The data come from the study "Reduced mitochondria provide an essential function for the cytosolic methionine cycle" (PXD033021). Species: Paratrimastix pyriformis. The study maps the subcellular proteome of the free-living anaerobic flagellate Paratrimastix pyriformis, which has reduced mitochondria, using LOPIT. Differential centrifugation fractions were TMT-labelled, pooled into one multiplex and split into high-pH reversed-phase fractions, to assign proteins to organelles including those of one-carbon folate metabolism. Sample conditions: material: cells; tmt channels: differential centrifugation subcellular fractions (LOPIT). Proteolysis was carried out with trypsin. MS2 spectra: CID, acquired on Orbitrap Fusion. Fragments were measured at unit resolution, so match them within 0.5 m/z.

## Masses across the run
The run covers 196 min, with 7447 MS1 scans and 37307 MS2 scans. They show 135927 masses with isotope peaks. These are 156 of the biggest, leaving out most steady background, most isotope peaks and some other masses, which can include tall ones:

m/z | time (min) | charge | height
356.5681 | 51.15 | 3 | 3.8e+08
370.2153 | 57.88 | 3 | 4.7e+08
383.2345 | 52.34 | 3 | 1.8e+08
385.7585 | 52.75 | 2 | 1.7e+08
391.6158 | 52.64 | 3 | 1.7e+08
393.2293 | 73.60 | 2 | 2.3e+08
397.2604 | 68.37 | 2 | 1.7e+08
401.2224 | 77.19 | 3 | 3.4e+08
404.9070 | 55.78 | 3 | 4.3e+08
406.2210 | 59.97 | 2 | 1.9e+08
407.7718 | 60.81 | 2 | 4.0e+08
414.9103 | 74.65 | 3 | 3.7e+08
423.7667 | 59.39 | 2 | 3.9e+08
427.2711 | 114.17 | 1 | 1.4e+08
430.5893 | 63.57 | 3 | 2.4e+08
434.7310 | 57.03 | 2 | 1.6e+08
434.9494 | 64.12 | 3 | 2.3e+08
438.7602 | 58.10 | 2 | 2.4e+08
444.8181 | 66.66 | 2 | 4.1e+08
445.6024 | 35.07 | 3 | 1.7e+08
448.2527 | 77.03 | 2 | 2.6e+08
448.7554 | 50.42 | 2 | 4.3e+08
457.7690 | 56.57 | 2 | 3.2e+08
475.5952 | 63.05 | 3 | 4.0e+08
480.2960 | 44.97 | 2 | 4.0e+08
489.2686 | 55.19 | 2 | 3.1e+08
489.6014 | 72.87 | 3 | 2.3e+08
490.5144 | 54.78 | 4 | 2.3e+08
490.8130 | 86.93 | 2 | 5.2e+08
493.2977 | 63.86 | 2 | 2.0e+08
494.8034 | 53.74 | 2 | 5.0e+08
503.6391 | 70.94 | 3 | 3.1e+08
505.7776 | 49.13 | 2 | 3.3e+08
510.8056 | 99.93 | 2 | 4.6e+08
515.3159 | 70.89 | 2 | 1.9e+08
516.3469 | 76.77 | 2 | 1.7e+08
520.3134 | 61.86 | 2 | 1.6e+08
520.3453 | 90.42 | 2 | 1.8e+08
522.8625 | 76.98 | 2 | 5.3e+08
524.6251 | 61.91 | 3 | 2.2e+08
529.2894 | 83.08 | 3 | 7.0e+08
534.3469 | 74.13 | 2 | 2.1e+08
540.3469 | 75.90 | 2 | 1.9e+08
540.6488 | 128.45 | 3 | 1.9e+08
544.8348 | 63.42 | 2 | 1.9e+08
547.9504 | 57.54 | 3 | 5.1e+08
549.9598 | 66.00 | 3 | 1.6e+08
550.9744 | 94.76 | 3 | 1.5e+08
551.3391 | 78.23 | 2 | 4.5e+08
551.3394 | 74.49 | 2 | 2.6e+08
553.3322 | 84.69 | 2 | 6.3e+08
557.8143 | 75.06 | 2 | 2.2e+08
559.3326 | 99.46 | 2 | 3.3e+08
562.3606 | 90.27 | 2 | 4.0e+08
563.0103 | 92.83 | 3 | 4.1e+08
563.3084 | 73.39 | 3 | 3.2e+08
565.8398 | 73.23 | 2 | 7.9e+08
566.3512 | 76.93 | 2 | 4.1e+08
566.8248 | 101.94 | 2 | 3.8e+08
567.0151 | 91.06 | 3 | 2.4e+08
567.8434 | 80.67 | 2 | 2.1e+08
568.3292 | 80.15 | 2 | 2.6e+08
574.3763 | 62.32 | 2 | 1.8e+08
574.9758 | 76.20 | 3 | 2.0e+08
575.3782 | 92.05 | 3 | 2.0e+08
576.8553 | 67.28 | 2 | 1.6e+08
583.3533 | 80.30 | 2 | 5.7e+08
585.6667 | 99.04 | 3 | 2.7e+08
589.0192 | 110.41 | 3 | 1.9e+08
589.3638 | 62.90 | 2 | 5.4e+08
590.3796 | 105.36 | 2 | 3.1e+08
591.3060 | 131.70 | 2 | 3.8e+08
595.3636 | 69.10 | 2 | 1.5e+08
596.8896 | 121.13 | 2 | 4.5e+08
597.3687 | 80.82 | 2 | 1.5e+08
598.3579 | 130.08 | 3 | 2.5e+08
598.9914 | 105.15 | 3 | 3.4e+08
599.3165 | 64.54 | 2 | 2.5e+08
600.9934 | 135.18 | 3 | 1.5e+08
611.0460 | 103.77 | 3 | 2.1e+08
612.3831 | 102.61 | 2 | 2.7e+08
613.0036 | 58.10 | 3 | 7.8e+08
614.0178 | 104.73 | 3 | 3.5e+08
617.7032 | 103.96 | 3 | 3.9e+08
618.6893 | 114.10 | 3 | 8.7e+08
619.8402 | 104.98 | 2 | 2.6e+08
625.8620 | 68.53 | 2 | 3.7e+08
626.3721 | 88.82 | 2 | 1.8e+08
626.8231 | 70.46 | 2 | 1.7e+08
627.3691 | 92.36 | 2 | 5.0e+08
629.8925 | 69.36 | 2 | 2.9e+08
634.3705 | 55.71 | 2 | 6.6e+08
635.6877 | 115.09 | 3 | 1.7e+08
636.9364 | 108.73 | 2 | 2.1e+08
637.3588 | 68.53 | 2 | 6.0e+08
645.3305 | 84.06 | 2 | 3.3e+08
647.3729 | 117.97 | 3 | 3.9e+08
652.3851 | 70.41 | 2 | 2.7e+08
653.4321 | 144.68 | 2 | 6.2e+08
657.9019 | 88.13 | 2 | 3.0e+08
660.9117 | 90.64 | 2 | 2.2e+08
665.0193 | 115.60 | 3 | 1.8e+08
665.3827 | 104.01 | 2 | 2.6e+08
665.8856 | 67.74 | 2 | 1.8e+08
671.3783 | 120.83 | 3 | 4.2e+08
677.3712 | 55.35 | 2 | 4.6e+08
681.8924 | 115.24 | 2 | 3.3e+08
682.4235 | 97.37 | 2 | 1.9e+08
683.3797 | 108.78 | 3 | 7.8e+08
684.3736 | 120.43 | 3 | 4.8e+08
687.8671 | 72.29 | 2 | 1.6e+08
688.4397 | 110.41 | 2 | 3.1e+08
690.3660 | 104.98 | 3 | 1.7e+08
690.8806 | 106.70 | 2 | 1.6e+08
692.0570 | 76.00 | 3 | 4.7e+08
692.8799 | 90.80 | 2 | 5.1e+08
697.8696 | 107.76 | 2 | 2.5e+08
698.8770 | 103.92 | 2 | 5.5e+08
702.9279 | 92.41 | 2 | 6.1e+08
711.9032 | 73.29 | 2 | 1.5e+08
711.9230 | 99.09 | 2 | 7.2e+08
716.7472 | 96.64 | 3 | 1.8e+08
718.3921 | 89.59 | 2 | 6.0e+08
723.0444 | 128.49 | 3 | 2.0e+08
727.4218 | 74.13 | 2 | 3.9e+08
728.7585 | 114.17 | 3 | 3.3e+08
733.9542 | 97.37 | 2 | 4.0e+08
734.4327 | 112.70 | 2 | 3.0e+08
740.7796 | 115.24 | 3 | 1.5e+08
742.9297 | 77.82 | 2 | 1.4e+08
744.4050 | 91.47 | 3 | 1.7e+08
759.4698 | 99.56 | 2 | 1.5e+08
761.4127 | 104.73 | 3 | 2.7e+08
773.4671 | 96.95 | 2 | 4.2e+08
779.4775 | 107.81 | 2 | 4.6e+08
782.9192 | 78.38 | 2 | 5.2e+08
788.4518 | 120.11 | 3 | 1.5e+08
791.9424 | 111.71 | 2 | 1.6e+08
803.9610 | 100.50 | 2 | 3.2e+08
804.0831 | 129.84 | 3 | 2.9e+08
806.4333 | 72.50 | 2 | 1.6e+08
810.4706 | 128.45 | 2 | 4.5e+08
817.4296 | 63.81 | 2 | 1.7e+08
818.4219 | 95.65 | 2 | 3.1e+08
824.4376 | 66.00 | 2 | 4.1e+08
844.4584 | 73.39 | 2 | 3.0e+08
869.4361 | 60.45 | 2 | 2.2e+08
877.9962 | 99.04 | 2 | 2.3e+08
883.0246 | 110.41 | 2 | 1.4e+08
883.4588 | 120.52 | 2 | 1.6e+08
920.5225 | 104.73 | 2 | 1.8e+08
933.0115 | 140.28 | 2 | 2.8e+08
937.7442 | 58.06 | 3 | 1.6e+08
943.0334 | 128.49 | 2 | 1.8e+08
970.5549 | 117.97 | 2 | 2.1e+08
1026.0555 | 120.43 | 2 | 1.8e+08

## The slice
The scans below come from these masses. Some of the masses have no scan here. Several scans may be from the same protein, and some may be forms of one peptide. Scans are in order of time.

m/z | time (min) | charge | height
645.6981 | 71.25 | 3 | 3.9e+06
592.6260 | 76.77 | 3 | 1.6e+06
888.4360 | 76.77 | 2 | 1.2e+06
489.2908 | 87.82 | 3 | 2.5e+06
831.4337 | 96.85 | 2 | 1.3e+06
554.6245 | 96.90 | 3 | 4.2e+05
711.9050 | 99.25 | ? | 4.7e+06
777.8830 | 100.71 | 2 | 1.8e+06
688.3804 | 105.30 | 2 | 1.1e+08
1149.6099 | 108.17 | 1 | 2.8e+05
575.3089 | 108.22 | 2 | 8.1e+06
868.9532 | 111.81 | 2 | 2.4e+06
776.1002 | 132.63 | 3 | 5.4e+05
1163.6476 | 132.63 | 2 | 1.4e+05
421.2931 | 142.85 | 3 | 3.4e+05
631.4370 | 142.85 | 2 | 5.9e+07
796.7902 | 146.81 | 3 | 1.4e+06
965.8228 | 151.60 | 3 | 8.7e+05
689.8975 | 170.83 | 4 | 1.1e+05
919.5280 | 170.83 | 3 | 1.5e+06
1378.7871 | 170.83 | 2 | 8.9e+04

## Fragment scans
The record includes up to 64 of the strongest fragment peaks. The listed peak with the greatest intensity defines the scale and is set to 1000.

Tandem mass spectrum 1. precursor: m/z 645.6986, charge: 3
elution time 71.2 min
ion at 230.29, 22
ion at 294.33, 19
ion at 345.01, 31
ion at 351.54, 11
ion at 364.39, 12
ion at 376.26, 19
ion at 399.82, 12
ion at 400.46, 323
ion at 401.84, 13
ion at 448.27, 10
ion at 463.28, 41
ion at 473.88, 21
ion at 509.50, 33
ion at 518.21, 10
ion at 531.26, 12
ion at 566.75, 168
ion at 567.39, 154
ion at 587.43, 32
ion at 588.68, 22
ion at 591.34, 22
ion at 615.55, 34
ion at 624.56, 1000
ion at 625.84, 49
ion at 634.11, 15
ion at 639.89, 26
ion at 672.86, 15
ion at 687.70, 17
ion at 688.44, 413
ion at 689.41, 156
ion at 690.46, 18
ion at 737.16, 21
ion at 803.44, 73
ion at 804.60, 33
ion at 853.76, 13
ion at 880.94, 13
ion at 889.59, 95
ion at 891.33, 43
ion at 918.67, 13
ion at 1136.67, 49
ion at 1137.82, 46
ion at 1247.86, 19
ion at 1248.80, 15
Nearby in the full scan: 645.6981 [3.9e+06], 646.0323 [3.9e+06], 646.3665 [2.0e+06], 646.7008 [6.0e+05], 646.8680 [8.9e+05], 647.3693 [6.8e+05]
Fragment assignments:
| m/z | ion |
|---|---|
| 345.01 | y4^2 |
| 376.26 | y1 |
| 400.46 | b3^2 |
| 463.28 | y2 |
| 473.88 | b4^2 |
| 509.50 | b5^2 |
| 566.75 | b6^2 |
| 587.43 | b1 |
| 591.34 | y3 |
| 615.55 | b7-H2O^2 |
| 624.56 | b7^2 |
| 639.89 | prec-H2O^3 |
| 688.44 | y4 |
| 689.41 | y4 isotope |
| 737.16 | b9^2 |
| 803.44 | y5 |
| 804.60 | y5 isotope |
| 1136.67 | y8 |
Assignment: (+229.16)-K(+229.16)PDFADDPQSK(+229.16)
Probability: 99%
Source protein: Trehalase (PAPYR_6111, A0ABQ8UFV5)

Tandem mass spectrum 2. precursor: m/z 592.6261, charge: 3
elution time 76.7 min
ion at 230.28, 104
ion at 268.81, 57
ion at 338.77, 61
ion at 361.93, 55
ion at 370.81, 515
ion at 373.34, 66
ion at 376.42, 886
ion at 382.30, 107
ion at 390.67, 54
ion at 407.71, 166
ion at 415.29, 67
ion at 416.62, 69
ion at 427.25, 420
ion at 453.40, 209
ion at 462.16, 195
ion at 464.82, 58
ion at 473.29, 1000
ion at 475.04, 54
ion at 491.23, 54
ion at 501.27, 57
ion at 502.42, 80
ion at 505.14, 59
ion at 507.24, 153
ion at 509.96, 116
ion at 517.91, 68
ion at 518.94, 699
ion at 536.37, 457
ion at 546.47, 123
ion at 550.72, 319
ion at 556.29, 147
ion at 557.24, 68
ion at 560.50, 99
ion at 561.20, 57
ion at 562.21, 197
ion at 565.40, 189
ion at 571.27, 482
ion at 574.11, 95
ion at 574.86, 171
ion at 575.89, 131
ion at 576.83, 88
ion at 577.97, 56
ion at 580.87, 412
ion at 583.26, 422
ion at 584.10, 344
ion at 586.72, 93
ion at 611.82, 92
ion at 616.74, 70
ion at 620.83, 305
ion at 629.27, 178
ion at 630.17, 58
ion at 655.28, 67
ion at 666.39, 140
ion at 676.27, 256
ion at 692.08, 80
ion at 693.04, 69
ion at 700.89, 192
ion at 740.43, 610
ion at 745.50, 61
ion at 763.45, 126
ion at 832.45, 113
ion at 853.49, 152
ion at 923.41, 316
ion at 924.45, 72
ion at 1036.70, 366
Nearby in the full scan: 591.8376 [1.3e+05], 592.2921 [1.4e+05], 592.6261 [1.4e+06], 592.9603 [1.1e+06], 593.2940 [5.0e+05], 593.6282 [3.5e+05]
Fragment assignments:
| m/z | ion |
|---|---|
| 268.81 | y2^2 |
| 370.81 | y4^2 |
| 373.34 | b6-H2O^2 |
| 376.42 | y1 |
| 382.30 | b6^2 |
| 415.29 | b3 |
| 427.25 | y5^2 |
| 453.40 | b7-H2O^2 |
| 462.16 | b7^2 |
| 507.24 | y6^2 |
| 509.96 | b8-H2O^2 |
| 518.94 | b8^2 |
| 536.37 | y2 |
| 550.72 | y7^2 |
| 562.21 | b4 |
| 583.26 | b9-H2O^2 |
| 586.72 | prec-H2O^3 |
| 611.82 | b10-H2O^2 |
| 620.83 | b10^2 |
| 676.27 | b5 |
| 692.08 | b11-H2O^2 |
| 700.89 | b11^2 |
| 740.43 | y4 |
| 763.45 | b6 |
| 853.49 | y5 |
| 923.41 | b7 |
| 924.45 | b7 isotope |
| 1036.70 | b8 |
Assignment: (+229.16)-GGAFNSC(+57.02)LM(+15.99)GC(+57.02)K(+229.16)
Probability: 99%
Source protein: Trehalase (PAPYR_6111, A0ABQ8UFV5)

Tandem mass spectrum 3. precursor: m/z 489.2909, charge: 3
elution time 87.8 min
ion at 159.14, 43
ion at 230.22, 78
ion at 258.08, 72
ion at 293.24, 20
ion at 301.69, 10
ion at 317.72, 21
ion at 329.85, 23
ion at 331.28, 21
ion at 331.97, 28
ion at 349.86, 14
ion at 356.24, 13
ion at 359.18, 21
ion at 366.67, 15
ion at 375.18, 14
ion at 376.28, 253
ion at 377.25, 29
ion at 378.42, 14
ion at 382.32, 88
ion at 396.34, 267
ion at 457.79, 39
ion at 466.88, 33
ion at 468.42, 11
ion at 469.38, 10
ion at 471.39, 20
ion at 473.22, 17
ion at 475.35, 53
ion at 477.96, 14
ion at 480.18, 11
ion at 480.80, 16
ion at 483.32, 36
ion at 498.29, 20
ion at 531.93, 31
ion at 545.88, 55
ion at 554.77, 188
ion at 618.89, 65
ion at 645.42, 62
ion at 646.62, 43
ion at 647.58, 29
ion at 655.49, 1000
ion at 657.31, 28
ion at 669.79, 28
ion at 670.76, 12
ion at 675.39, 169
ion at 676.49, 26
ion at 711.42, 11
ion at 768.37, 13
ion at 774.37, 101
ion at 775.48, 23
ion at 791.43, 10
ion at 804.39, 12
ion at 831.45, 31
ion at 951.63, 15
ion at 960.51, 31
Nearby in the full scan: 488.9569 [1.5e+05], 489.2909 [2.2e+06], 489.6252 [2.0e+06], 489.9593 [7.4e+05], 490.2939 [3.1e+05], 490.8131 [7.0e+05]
Fragment assignments:
| m/z | ion |
|---|---|
| 159.14 | imm W |
| 331.28 | a1 |
| 359.18 | b1 |
| 376.28 | y1 |
| 377.25 | y1 isotope |
| 396.34 | b4^2 |
| 554.77 | y6^2 |
| 645.42 | b3-NH3 |
| 675.39 | y3 |
| 676.49 | y3 isotope |
| 774.37 | b4-NH3 |
| 775.48 | b4-NH3 isotope |
| 960.51 | b5-NH3 |
Assignment: (+229.16)-ERFEWLK(+229.16)
Probability: 99%
Source protein: Trehalase (PAPYR_6111, A0ABQ8UFV5)

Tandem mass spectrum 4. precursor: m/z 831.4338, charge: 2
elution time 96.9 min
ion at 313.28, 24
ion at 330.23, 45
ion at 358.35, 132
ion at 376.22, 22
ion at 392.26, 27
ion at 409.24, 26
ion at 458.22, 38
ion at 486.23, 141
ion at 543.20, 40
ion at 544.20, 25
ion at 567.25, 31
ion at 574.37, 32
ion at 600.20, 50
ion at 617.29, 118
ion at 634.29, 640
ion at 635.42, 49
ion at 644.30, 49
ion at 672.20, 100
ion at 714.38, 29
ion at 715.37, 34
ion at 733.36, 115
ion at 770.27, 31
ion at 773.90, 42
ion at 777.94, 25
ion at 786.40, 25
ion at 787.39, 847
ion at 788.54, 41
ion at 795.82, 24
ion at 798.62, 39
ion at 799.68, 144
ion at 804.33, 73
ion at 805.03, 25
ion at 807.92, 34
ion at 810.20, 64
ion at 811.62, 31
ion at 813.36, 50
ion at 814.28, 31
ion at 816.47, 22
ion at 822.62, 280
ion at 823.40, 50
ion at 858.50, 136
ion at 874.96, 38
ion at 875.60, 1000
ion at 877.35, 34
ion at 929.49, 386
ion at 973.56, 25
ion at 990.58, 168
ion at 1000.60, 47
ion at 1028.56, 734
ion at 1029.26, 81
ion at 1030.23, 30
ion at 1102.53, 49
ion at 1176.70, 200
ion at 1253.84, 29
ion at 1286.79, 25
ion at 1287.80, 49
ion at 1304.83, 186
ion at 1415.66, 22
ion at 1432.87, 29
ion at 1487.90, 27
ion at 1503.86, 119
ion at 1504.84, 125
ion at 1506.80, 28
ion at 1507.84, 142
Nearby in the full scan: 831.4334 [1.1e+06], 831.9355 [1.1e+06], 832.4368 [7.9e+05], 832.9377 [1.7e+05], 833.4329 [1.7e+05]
Fragment assignments:
| m/z | ion |
|---|---|
| 330.23 | a1 |
| 358.35 | b1 |
| 392.26 | y3-NH3 |
| 409.24 | y3 |
| 458.22 | a2 |
| 486.23 | b2 |
| 617.29 | y5-NH3 |
| 634.29 | y5 |
| 635.42 | y5 isotope |
| 644.30 | a3 |
| 672.20 | b3 |
| 715.37 | y6-H2O |
| 733.36 | y6 |
| 770.27 | b4-NH3 |
| 786.40 | y7-H2O |
| 787.39 | b4 |
| 788.54 | b4 isotope |
| 804.33 | y7 |
| 822.62 | prec-H2O^2 |
| 858.50 | b5 |
| 875.60 | y8 |
| 929.49 | b6 |
| 973.56 | y9-NH3 |
| 990.58 | y9 |
| 1000.60 | a7 |
| 1028.56 | b7 |
| 1176.70 | y10 |
| 1253.84 | b9 |
| 1286.79 | y11-H2O |
| 1304.83 | y11 |
| 1487.90 | b11 |
Assignment: (+229.16)-QQWDAAVPQSFR
Probability: 99%
Source protein: Trehalase (PAPYR_6111, A0ABQ8UFV5)

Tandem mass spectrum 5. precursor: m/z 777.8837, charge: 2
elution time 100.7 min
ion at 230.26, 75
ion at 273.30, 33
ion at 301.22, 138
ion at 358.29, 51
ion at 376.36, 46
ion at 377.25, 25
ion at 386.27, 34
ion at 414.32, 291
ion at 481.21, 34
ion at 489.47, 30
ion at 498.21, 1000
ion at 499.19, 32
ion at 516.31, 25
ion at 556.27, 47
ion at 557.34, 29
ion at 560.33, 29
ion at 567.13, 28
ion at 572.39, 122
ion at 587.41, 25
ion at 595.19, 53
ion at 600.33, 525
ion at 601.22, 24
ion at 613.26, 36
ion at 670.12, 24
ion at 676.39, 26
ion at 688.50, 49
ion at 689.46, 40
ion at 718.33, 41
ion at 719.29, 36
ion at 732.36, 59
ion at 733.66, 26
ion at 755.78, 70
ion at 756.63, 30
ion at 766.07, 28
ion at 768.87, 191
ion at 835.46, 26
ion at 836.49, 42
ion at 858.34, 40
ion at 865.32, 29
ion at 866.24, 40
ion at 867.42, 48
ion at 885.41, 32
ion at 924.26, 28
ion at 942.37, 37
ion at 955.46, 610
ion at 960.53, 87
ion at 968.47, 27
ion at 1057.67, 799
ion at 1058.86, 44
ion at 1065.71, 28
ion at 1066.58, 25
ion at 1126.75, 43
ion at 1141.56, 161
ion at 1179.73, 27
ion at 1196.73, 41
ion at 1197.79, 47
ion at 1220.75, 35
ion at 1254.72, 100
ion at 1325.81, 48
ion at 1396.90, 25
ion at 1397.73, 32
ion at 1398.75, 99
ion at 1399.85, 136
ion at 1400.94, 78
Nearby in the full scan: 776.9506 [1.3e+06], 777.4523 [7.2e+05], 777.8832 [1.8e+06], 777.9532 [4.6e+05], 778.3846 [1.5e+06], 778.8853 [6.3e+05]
Fragment assignments:
| m/z | ion |
|---|---|
| 273.30 | a1 |
| 301.22 | b1 |
| 414.32 | b2 |
| 481.21 | y3-NH3 |
| 498.21 | y3 |
| 499.19 | y3 isotope |
| 572.39 | a3 |
| 595.19 | y4-H2O |
| 600.33 | b3 |
| 601.22 | b3 isotope |
| 613.26 | y4 |
| 768.87 | prec-H2O^2 |
| 858.34 | y7 |
| 885.41 | b6 |
| 955.46 | y8 |
| 1057.67 | b8 |
| 1058.86 | b8 isotope |
| 1141.56 | y9 |
| 1220.75 | b9 |
| 1254.72 | y10 |
Assignment: (+229.16)-ALWPSTGN(+0.98)YC(+57.02)R
Probability: 99%
Source protein: Trehalase (PAPYR_6111, A0ABQ8UFV5)

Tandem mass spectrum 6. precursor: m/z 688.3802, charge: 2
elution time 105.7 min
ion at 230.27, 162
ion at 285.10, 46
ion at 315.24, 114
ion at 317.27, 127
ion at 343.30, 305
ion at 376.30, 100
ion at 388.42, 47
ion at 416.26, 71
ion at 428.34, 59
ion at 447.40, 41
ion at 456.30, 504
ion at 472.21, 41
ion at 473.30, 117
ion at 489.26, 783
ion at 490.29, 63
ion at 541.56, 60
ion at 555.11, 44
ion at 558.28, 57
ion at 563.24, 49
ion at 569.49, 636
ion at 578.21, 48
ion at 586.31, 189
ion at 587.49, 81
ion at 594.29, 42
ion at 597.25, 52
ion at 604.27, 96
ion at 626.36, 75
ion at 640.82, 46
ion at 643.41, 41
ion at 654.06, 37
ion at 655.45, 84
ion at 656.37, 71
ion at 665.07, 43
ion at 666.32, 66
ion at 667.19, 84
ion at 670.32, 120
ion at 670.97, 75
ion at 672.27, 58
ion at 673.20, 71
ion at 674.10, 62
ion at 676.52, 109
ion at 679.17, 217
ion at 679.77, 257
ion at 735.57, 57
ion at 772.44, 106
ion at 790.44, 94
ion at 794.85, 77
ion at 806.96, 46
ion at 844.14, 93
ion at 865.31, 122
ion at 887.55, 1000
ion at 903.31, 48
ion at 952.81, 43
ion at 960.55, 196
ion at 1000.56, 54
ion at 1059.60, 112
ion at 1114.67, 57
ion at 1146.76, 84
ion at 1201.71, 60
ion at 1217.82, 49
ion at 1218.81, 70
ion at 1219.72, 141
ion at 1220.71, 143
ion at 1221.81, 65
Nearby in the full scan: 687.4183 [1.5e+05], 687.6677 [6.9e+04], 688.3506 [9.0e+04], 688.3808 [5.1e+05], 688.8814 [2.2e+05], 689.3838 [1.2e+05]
Fragment assignments:
| m/z | ion |
|---|---|
| 317.27 | b1 |
| 376.30 | y3 |
| 388.42 | a2 |
| 416.26 | b2 |
| 473.30 | b3 |
| 489.26 | y4 |
| 490.29 | y4 isotope |
| 586.31 | y5-H2O or b4 |
| 604.27 | y5 |
| 772.44 | b5 or y6-H2O |
| 790.44 | y6 |
| 887.55 | b6 |
| 960.55 | y8 |
| 1000.56 | b7 |
| 1059.60 | y9 |
| 1114.67 | b8 |
| 1201.71 | b9 |
Assignment: (+229.16)-SVGLWDLNSR
Probability: 99%
Source protein: Trehalase (PAPYR_6111, A0ABQ8UFV5)

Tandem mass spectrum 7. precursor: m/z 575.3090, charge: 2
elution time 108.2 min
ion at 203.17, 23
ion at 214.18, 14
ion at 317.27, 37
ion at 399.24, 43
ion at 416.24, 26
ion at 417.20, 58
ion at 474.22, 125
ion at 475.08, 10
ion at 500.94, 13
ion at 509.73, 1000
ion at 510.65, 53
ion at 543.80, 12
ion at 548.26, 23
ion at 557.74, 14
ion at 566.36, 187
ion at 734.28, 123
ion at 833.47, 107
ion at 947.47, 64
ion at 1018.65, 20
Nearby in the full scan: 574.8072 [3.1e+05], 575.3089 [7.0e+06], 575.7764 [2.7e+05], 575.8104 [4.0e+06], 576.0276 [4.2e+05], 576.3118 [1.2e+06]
Fragment assignments:
| m/z | ion |
|---|---|
| 203.17 | y2 |
| 317.27 | y3 |
| 399.24 | y4-NH3 |
| 416.24 | y4 |
| 548.26 | b4 |
| 566.36 | prec-H2O^2 |
| 734.28 | b6 |
| 833.47 | b7 |
| 947.47 | b8 |
Assignment: (+229.16)-GGGFGEVNAL
Probability: 99%
Source protein: Trehalase (PAPYR_6111, A0ABQ8UFV5)

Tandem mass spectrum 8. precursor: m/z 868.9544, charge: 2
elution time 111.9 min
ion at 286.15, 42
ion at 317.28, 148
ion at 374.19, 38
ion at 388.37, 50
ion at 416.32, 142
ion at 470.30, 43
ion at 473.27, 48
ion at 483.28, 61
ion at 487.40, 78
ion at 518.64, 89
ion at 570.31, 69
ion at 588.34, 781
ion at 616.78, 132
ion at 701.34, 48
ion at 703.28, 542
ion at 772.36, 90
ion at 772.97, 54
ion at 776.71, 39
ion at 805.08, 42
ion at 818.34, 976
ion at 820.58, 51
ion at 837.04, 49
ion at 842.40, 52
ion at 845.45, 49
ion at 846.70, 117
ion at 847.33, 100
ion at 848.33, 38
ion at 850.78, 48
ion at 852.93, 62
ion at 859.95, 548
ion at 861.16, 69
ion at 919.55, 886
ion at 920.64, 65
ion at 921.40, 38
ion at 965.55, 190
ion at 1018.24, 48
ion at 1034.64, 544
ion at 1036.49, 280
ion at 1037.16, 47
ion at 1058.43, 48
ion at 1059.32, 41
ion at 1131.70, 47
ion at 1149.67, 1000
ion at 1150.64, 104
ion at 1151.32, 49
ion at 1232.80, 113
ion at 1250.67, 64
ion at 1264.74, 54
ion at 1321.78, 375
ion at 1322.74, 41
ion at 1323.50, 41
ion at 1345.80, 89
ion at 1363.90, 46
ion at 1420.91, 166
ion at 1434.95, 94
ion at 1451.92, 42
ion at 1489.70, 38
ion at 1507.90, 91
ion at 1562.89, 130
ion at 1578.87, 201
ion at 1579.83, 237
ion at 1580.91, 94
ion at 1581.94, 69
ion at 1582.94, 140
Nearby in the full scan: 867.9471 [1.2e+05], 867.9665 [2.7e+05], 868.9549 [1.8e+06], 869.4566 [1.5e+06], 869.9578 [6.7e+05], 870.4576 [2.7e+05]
Fragment assignments:
| m/z | ion |
|---|---|
| 286.15 | y2-NH3 |
| 317.28 | b1 |
| 374.19 | y3 |
| 388.37 | a2 |
| 416.32 | b2 |
| 470.30 | y4-NH3 |
| 473.27 | b3 |
| 487.40 | y4 |
| 588.34 | y5 or b4 |
| 701.34 | y6 |
| 703.28 | b5 |
| 772.36 | y7 |
| 818.34 | b6 |
| 859.95 | prec-H2O^2 |
| 919.55 | y8 |
| 920.64 | y8 isotope |
| 965.55 | b7 |
| 1034.64 | y9 |
| 1036.49 | b8 |
| 1149.67 | y10 |
| 1150.64 | y10 isotope |
| 1232.80 | b10-H2O |
| 1250.67 | b10 |
| 1264.74 | y11 |
| 1321.78 | y12 |
| 1322.74 | y12 isotope |
| 1345.80 | b11-H2O |
| 1363.90 | b11 |
| 1420.91 | y13 |
| 1434.95 | b12 |
| 1562.89 | b13 |
Assignment: (+229.16)-SVGDDDFALTLAQR
Probability: 99%
Source protein: Trehalase (PAPYR_6111, A0ABQ8UFV5)

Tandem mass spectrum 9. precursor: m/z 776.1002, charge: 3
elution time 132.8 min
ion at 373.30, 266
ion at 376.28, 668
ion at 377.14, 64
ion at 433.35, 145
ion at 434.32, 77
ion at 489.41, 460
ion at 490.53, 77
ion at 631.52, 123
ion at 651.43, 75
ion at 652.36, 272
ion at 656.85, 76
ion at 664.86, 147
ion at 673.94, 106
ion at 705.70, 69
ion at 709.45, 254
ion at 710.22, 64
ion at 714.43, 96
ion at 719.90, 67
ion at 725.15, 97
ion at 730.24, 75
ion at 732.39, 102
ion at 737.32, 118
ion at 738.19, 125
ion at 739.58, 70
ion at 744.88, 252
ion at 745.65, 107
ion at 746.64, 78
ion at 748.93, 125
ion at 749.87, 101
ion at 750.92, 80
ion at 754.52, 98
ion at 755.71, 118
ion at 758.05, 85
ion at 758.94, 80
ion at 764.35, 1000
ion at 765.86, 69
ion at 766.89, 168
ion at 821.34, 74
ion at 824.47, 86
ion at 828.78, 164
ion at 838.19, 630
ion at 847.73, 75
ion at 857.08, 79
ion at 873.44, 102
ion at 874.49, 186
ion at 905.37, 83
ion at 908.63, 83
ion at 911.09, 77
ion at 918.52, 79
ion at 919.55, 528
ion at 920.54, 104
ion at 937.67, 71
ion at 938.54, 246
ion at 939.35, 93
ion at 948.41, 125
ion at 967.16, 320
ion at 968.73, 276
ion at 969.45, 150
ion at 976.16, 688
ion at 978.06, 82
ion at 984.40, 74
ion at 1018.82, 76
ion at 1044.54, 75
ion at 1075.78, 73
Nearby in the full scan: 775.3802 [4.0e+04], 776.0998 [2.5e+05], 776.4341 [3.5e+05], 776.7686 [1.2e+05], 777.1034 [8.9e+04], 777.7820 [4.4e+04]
Fragment assignments:
| m/z | ion |
|---|---|
| 376.28 | y1 |
| 377.14 | y1 isotope |
| 489.41 | y2 |
| 490.53 | y2 isotope |
| 631.52 | b6 |
| 652.36 | y3 |
| 664.86 | b14-H2O^2 |
| 673.94 | b14^2 |
| 705.70 | y12^2 |
| 709.45 | b15^2 |
| 714.43 | b7-H2O |
| 732.39 | b7 |
| 744.88 | b16^2 |
| 764.35 | b17-H2O^2 or y4-NH3 |
| 838.19 | b18^2 |
| 905.37 | y16^2 |
| 919.55 | b19^2 |
| 967.16 | b20-H2O^2 |
| 976.16 | b20^2 |
Assignment: LSGIFLTQGSAGTLAAGEYLK(+229.16)
Probability: 99%
Source protein: Trehalase (PAPYR_6111, A0ABQ8UFV5)

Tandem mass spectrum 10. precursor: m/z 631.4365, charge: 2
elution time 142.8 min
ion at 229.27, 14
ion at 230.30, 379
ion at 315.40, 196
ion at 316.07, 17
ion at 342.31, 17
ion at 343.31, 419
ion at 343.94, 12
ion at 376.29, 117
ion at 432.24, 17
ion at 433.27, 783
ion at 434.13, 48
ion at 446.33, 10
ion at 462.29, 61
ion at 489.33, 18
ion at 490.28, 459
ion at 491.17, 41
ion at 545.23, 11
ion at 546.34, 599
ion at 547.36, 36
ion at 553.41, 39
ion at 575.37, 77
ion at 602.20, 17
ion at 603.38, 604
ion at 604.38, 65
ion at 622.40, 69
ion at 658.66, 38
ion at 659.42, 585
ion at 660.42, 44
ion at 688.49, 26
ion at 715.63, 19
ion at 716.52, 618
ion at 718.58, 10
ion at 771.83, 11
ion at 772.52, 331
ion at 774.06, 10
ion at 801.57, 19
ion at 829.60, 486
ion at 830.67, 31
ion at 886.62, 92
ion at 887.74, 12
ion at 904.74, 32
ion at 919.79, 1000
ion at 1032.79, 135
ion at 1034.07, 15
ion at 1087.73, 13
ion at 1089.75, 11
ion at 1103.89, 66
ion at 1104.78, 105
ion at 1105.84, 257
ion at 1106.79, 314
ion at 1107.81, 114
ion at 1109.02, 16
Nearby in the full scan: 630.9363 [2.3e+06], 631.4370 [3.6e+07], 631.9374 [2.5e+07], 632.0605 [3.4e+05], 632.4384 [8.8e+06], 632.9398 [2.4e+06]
Fragment assignments:
| m/z | ion |
|---|---|
| 315.40 | a1 |
| 343.31 | b1 |
| 376.29 | y1 |
| 433.27 | y2 |
| 434.13 | y2 isotope |
| 462.29 | a2 |
| 490.28 | b2 |
| 491.17 | b2 isotope |
| 546.34 | y3 |
| 547.36 | y3 isotope |
| 575.37 | a3 |
| 603.38 | b3 |
| 604.38 | b3 isotope |
| 622.40 | prec-H2O^2 |
| 659.42 | y4 |
| 660.42 | y4 isotope |
| 688.49 | a4 |
| 716.52 | b4 |
| 772.52 | y5 |
| 829.60 | b5 |
| 830.67 | b5 isotope |
| 886.62 | b6 |
| 887.74 | b6 isotope |
| 919.79 | y6 |
Assignment: (+229.16)-IFILLGK(+229.16)
Probability: 99%
Source protein: Trehalase (PAPYR_6111, A0ABQ8UFV5)

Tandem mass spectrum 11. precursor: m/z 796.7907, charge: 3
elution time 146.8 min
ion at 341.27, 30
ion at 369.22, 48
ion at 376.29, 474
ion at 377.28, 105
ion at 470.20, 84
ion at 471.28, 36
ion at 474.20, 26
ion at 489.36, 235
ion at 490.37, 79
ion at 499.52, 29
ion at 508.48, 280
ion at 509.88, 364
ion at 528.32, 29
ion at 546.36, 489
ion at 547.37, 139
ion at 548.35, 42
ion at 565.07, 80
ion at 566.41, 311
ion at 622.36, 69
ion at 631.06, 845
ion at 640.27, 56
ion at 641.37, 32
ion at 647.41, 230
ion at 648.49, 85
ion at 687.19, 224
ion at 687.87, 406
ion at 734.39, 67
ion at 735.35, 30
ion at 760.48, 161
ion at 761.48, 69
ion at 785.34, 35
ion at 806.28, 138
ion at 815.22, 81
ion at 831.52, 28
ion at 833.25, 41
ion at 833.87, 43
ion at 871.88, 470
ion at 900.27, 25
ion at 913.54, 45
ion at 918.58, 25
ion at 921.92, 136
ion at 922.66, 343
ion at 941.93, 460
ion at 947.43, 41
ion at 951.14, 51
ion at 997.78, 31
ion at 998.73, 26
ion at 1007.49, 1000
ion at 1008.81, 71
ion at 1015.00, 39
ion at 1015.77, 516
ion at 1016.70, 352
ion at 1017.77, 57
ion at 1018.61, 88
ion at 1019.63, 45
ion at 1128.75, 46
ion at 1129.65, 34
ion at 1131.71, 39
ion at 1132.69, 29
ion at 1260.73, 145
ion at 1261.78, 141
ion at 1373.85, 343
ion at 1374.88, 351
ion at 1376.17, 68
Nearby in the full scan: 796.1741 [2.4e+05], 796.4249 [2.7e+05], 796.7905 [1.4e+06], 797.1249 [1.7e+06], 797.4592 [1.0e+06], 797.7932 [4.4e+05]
Against scan 7, the neutral mass is about 1238.75 Da heavier. Shared peaks include that scan's b4, b6 and b8.
Fragment assignments:
| m/z | ion |
|---|---|
| 376.29 | y1 |
| 377.28 | y1 isotope |
| 489.36 | y2 |
| 490.37 | y2 isotope |
| 508.48 | y8^2 |
| 509.88 | b9^2 |
| 528.32 | y3-H2O |
| 546.36 | y3 |
| 547.37 | y3 isotope |
| 548.35 | b4 |
| 565.07 | y9^2 |
| 566.41 | b10^2 |
| 631.06 | b11^2 |
| 647.41 | y4 |
| 648.49 | y4 isotope |
| 687.19 | b12^2 |
| 734.39 | b6 |
| 735.35 | b6 isotope |
| 760.48 | y5 |
| 761.48 | y5 isotope |
| 815.22 | b15^2 |
| 831.52 | y6 |
| 871.88 | b16^2 |
| 918.58 | y7 |
| 921.92 | b17^2 |
| 947.43 | b8 |
| 1007.49 | b19^2 |
| 1015.77 | y8 |
| 1016.70 | y8 isotope |
| 1018.61 | b9 |
| 1019.63 | b9 isotope |
| 1128.75 | y9 |
| 1129.65 | y9 isotope |
| 1131.71 | b10 |
| 1132.69 | b10 isotope |
| 1260.73 | b11 |
| 1261.78 | b11 isotope |
| 1373.85 | b12 |
| 1374.88 | b12 isotope |
Assignment: (+229.16)-GGGFGEVNALEIPSAITGIK(+229.16)
Probability: 99%
Source protein: Trehalase (PAPYR_6111, A0ABQ8UFV5)

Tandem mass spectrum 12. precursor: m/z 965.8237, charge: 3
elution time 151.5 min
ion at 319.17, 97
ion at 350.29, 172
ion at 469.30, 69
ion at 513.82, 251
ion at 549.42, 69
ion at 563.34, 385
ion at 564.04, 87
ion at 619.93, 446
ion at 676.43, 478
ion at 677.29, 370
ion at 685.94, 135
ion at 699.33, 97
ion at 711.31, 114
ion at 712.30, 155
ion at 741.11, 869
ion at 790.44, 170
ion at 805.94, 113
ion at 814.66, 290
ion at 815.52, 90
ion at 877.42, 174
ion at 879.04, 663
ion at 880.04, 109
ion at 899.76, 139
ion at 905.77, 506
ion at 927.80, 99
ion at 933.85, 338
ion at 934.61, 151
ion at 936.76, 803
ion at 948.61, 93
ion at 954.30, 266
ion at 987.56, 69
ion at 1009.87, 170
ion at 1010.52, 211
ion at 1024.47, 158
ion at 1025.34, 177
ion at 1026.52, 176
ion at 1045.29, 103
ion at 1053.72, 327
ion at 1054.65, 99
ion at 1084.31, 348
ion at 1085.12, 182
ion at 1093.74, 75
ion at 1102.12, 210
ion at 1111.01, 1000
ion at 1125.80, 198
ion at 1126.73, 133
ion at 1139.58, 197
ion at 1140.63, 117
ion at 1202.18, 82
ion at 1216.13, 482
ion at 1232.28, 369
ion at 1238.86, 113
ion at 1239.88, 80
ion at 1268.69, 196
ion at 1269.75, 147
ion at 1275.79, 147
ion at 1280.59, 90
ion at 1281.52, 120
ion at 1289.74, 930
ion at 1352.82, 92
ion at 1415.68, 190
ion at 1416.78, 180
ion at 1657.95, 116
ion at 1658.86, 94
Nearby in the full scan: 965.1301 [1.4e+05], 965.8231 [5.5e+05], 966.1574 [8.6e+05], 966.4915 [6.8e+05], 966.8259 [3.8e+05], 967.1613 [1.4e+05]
Fragment assignments:
| m/z | ion |
|---|---|
| 319.17 | y2 |
| 350.29 | b4^2 |
| 469.30 | b2-H2O |
| 513.82 | b7^2 |
| 563.34 | b8^2 |
| 619.93 | b9^2 |
| 676.43 | y5 |
| 699.33 | b4 or y11-H2O^2 |
| 741.11 | b11^2 |
| 790.44 | y6 |
| 814.66 | b12^2 |
| 877.42 | y7 |
| 879.04 | b13^2 |
| 905.77 | b21^3 |
| 927.80 | b14-H2O^2 |
| 936.76 | b14^2 |
| 1024.47 | y8 |
| 1053.72 | b16^2 |
| 1111.01 | b17^2 |
| 1125.80 | b8 |
| 1126.73 | b8 isotope |
| 1139.58 | y9 |
| 1140.63 | y9 isotope |
| 1238.86 | b9 |
| 1239.88 | b9 isotope |
| 1268.69 | y10 |
| 1269.75 | y10 isotope |
| 1352.82 | b10 |
| 1415.68 | y11 |
| 1416.78 | y11 isotope |
| 1657.95 | y13 |
| 1658.86 | y13 isotope |
Assignment: (+229.16)-TRPDEVVVLNQFEDFSNPLFHY
Probability: 99%
Source protein: Trehalase (PAPYR_6111, A0ABQ8UFV5)

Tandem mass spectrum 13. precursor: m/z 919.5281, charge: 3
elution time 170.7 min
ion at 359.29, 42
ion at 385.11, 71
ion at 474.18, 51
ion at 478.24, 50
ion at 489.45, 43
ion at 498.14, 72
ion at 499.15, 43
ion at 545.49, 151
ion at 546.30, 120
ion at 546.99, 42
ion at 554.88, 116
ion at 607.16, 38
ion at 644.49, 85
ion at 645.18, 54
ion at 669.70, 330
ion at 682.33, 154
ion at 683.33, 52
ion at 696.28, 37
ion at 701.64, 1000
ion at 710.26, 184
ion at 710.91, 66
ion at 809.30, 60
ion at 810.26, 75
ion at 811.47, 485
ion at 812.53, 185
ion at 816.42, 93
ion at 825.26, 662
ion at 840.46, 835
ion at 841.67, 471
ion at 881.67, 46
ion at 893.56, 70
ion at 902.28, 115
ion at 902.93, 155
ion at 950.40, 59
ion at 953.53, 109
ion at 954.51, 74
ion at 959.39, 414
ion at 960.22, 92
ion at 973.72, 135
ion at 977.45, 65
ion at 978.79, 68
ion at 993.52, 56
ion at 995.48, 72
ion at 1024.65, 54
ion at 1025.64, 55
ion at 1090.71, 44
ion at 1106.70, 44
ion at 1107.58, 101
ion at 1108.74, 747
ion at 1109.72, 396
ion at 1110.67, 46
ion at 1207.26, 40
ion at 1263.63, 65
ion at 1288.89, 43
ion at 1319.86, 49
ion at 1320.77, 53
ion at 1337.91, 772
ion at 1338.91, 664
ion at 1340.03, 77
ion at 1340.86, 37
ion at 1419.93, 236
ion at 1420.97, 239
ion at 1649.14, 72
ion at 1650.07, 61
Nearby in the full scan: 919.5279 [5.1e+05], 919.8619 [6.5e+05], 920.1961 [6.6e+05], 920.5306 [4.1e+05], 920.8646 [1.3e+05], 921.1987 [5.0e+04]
Fragment assignments:
| m/z | ion |
|---|---|
| 359.29 | b1 |
| 474.18 | y4 |
| 545.49 | y5 |
| 554.88 | b8^2 |
| 644.49 | y6 |
| 669.70 | y13^2 |
| 682.33 | b4 |
| 683.33 | b4 isotope |
| 811.47 | b5 |
| 812.53 | b5 isotope |
| 816.42 | y16-H2O^2 or y16-NH3^2 |
| 825.26 | y16^2 |
| 840.46 | y8 |
| 881.67 | y17^2 |
| 893.56 | b15-H2O^2 |
| 902.93 | b15^2 |
| 953.53 | y9 |
| 954.51 | y9 isotope |
| 959.39 | b16^2 |
| 973.72 | y19^2 |
| 995.48 | b7 |
| 1024.65 | y10 |
| 1090.71 | b8-H2O |
| 1106.70 | b19^2 |
| 1108.74 | b8 |
| 1109.72 | b8 isotope |
| 1288.89 | b10-H2O |
| 1319.86 | y13-H2O |
| 1320.77 | y13-NH3 |
| 1337.91 | y13 |
| 1338.91 | y13 isotope |
| 1419.93 | b11 |
| 1420.97 | b11 isotope |
| 1649.14 | y16 |
| 1650.07 | y16 isotope |
Assignment: (+229.16)-EPLIEPSLPTLPTDAIPVVAEIGR
Probability: 99%
Source protein: Trehalase (PAPYR_6111, A0ABQ8UFV5)

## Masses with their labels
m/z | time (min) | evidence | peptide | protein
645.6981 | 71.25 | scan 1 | (+229.16)-K(+229.16)PDFADDPQSK(+229.16) | Trehalase (A0ABQ8UFV5)
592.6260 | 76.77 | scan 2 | (+229.16)-GGAFNSC(+57.02)LM(+15.99)GC(+57.02)K(+229.16) | Trehalase (A0ABQ8UFV5)
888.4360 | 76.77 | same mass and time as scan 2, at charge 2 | (+229.16)-GGAFNSC(+57.02)LM(+15.99)GC(+57.02)K(+229.16) | Trehalase (A0ABQ8UFV5)
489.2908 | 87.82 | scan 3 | (+229.16)-ERFEWLK(+229.16) | Trehalase (A0ABQ8UFV5)
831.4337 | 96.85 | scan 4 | (+229.16)-QQWDAAVPQSFR | Trehalase (A0ABQ8UFV5)
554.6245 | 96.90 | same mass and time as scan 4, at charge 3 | (+229.16)-QQWDAAVPQSFR | Trehalase (A0ABQ8UFV5)
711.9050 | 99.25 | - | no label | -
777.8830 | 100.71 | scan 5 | (+229.16)-ALWPSTGN(+0.98)YC(+57.02)R | Trehalase (A0ABQ8UFV5)
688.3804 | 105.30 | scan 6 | (+229.16)-SVGLWDLNSR | Trehalase (A0ABQ8UFV5)
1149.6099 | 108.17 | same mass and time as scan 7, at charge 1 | (+229.16)-GGGFGEVNAL | Trehalase (A0ABQ8UFV5)
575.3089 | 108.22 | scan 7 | (+229.16)-GGGFGEVNAL | Trehalase (A0ABQ8UFV5)
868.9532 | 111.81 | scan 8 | (+229.16)-SVGDDDFALTLAQR | Trehalase (A0ABQ8UFV5)
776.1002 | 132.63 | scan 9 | LSGIFLTQGSAGTLAAGEYLK(+229.16) | Trehalase (A0ABQ8UFV5)
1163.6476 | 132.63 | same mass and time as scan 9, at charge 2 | LSGIFLTQGSAGTLAAGEYLK(+229.16) | Trehalase (A0ABQ8UFV5)
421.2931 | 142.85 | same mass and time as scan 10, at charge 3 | (+229.16)-IFILLGK(+229.16) | Trehalase (A0ABQ8UFV5)
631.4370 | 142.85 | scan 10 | (+229.16)-IFILLGK(+229.16) | Trehalase (A0ABQ8UFV5)
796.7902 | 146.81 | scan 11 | (+229.16)-GGGFGEVNALEIPSAITGIK(+229.16) | Trehalase (A0ABQ8UFV5)
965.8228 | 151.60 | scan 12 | (+229.16)-TRPDEVVVLNQFEDFSNPLFHY | Trehalase (A0ABQ8UFV5)
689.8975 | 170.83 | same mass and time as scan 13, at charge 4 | (+229.16)-EPLIEPSLPTLPTDAIPVVAEIGR | Trehalase (A0ABQ8UFV5)
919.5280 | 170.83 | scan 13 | (+229.16)-EPLIEPSLPTLPTDAIPVVAEIGR | Trehalase (A0ABQ8UFV5)
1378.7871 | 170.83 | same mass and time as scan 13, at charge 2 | (+229.16)-EPLIEPSLPTLPTDAIPVVAEIGR | Trehalase (A0ABQ8UFV5)

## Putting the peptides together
- Scans 1, 2, 3, 4, 5, 6, 7, 8, 9, 10, 11, 12 and 13: 13 peptides of Trehalase (PAPYR_6111, A0ABQ8UFV5). These scans cover residues 3-37, 442-453, 491-504, 621-630, 645-664, 667-673, 705-727, 739-745, 774-795 and 816-836 of its 1071 residues.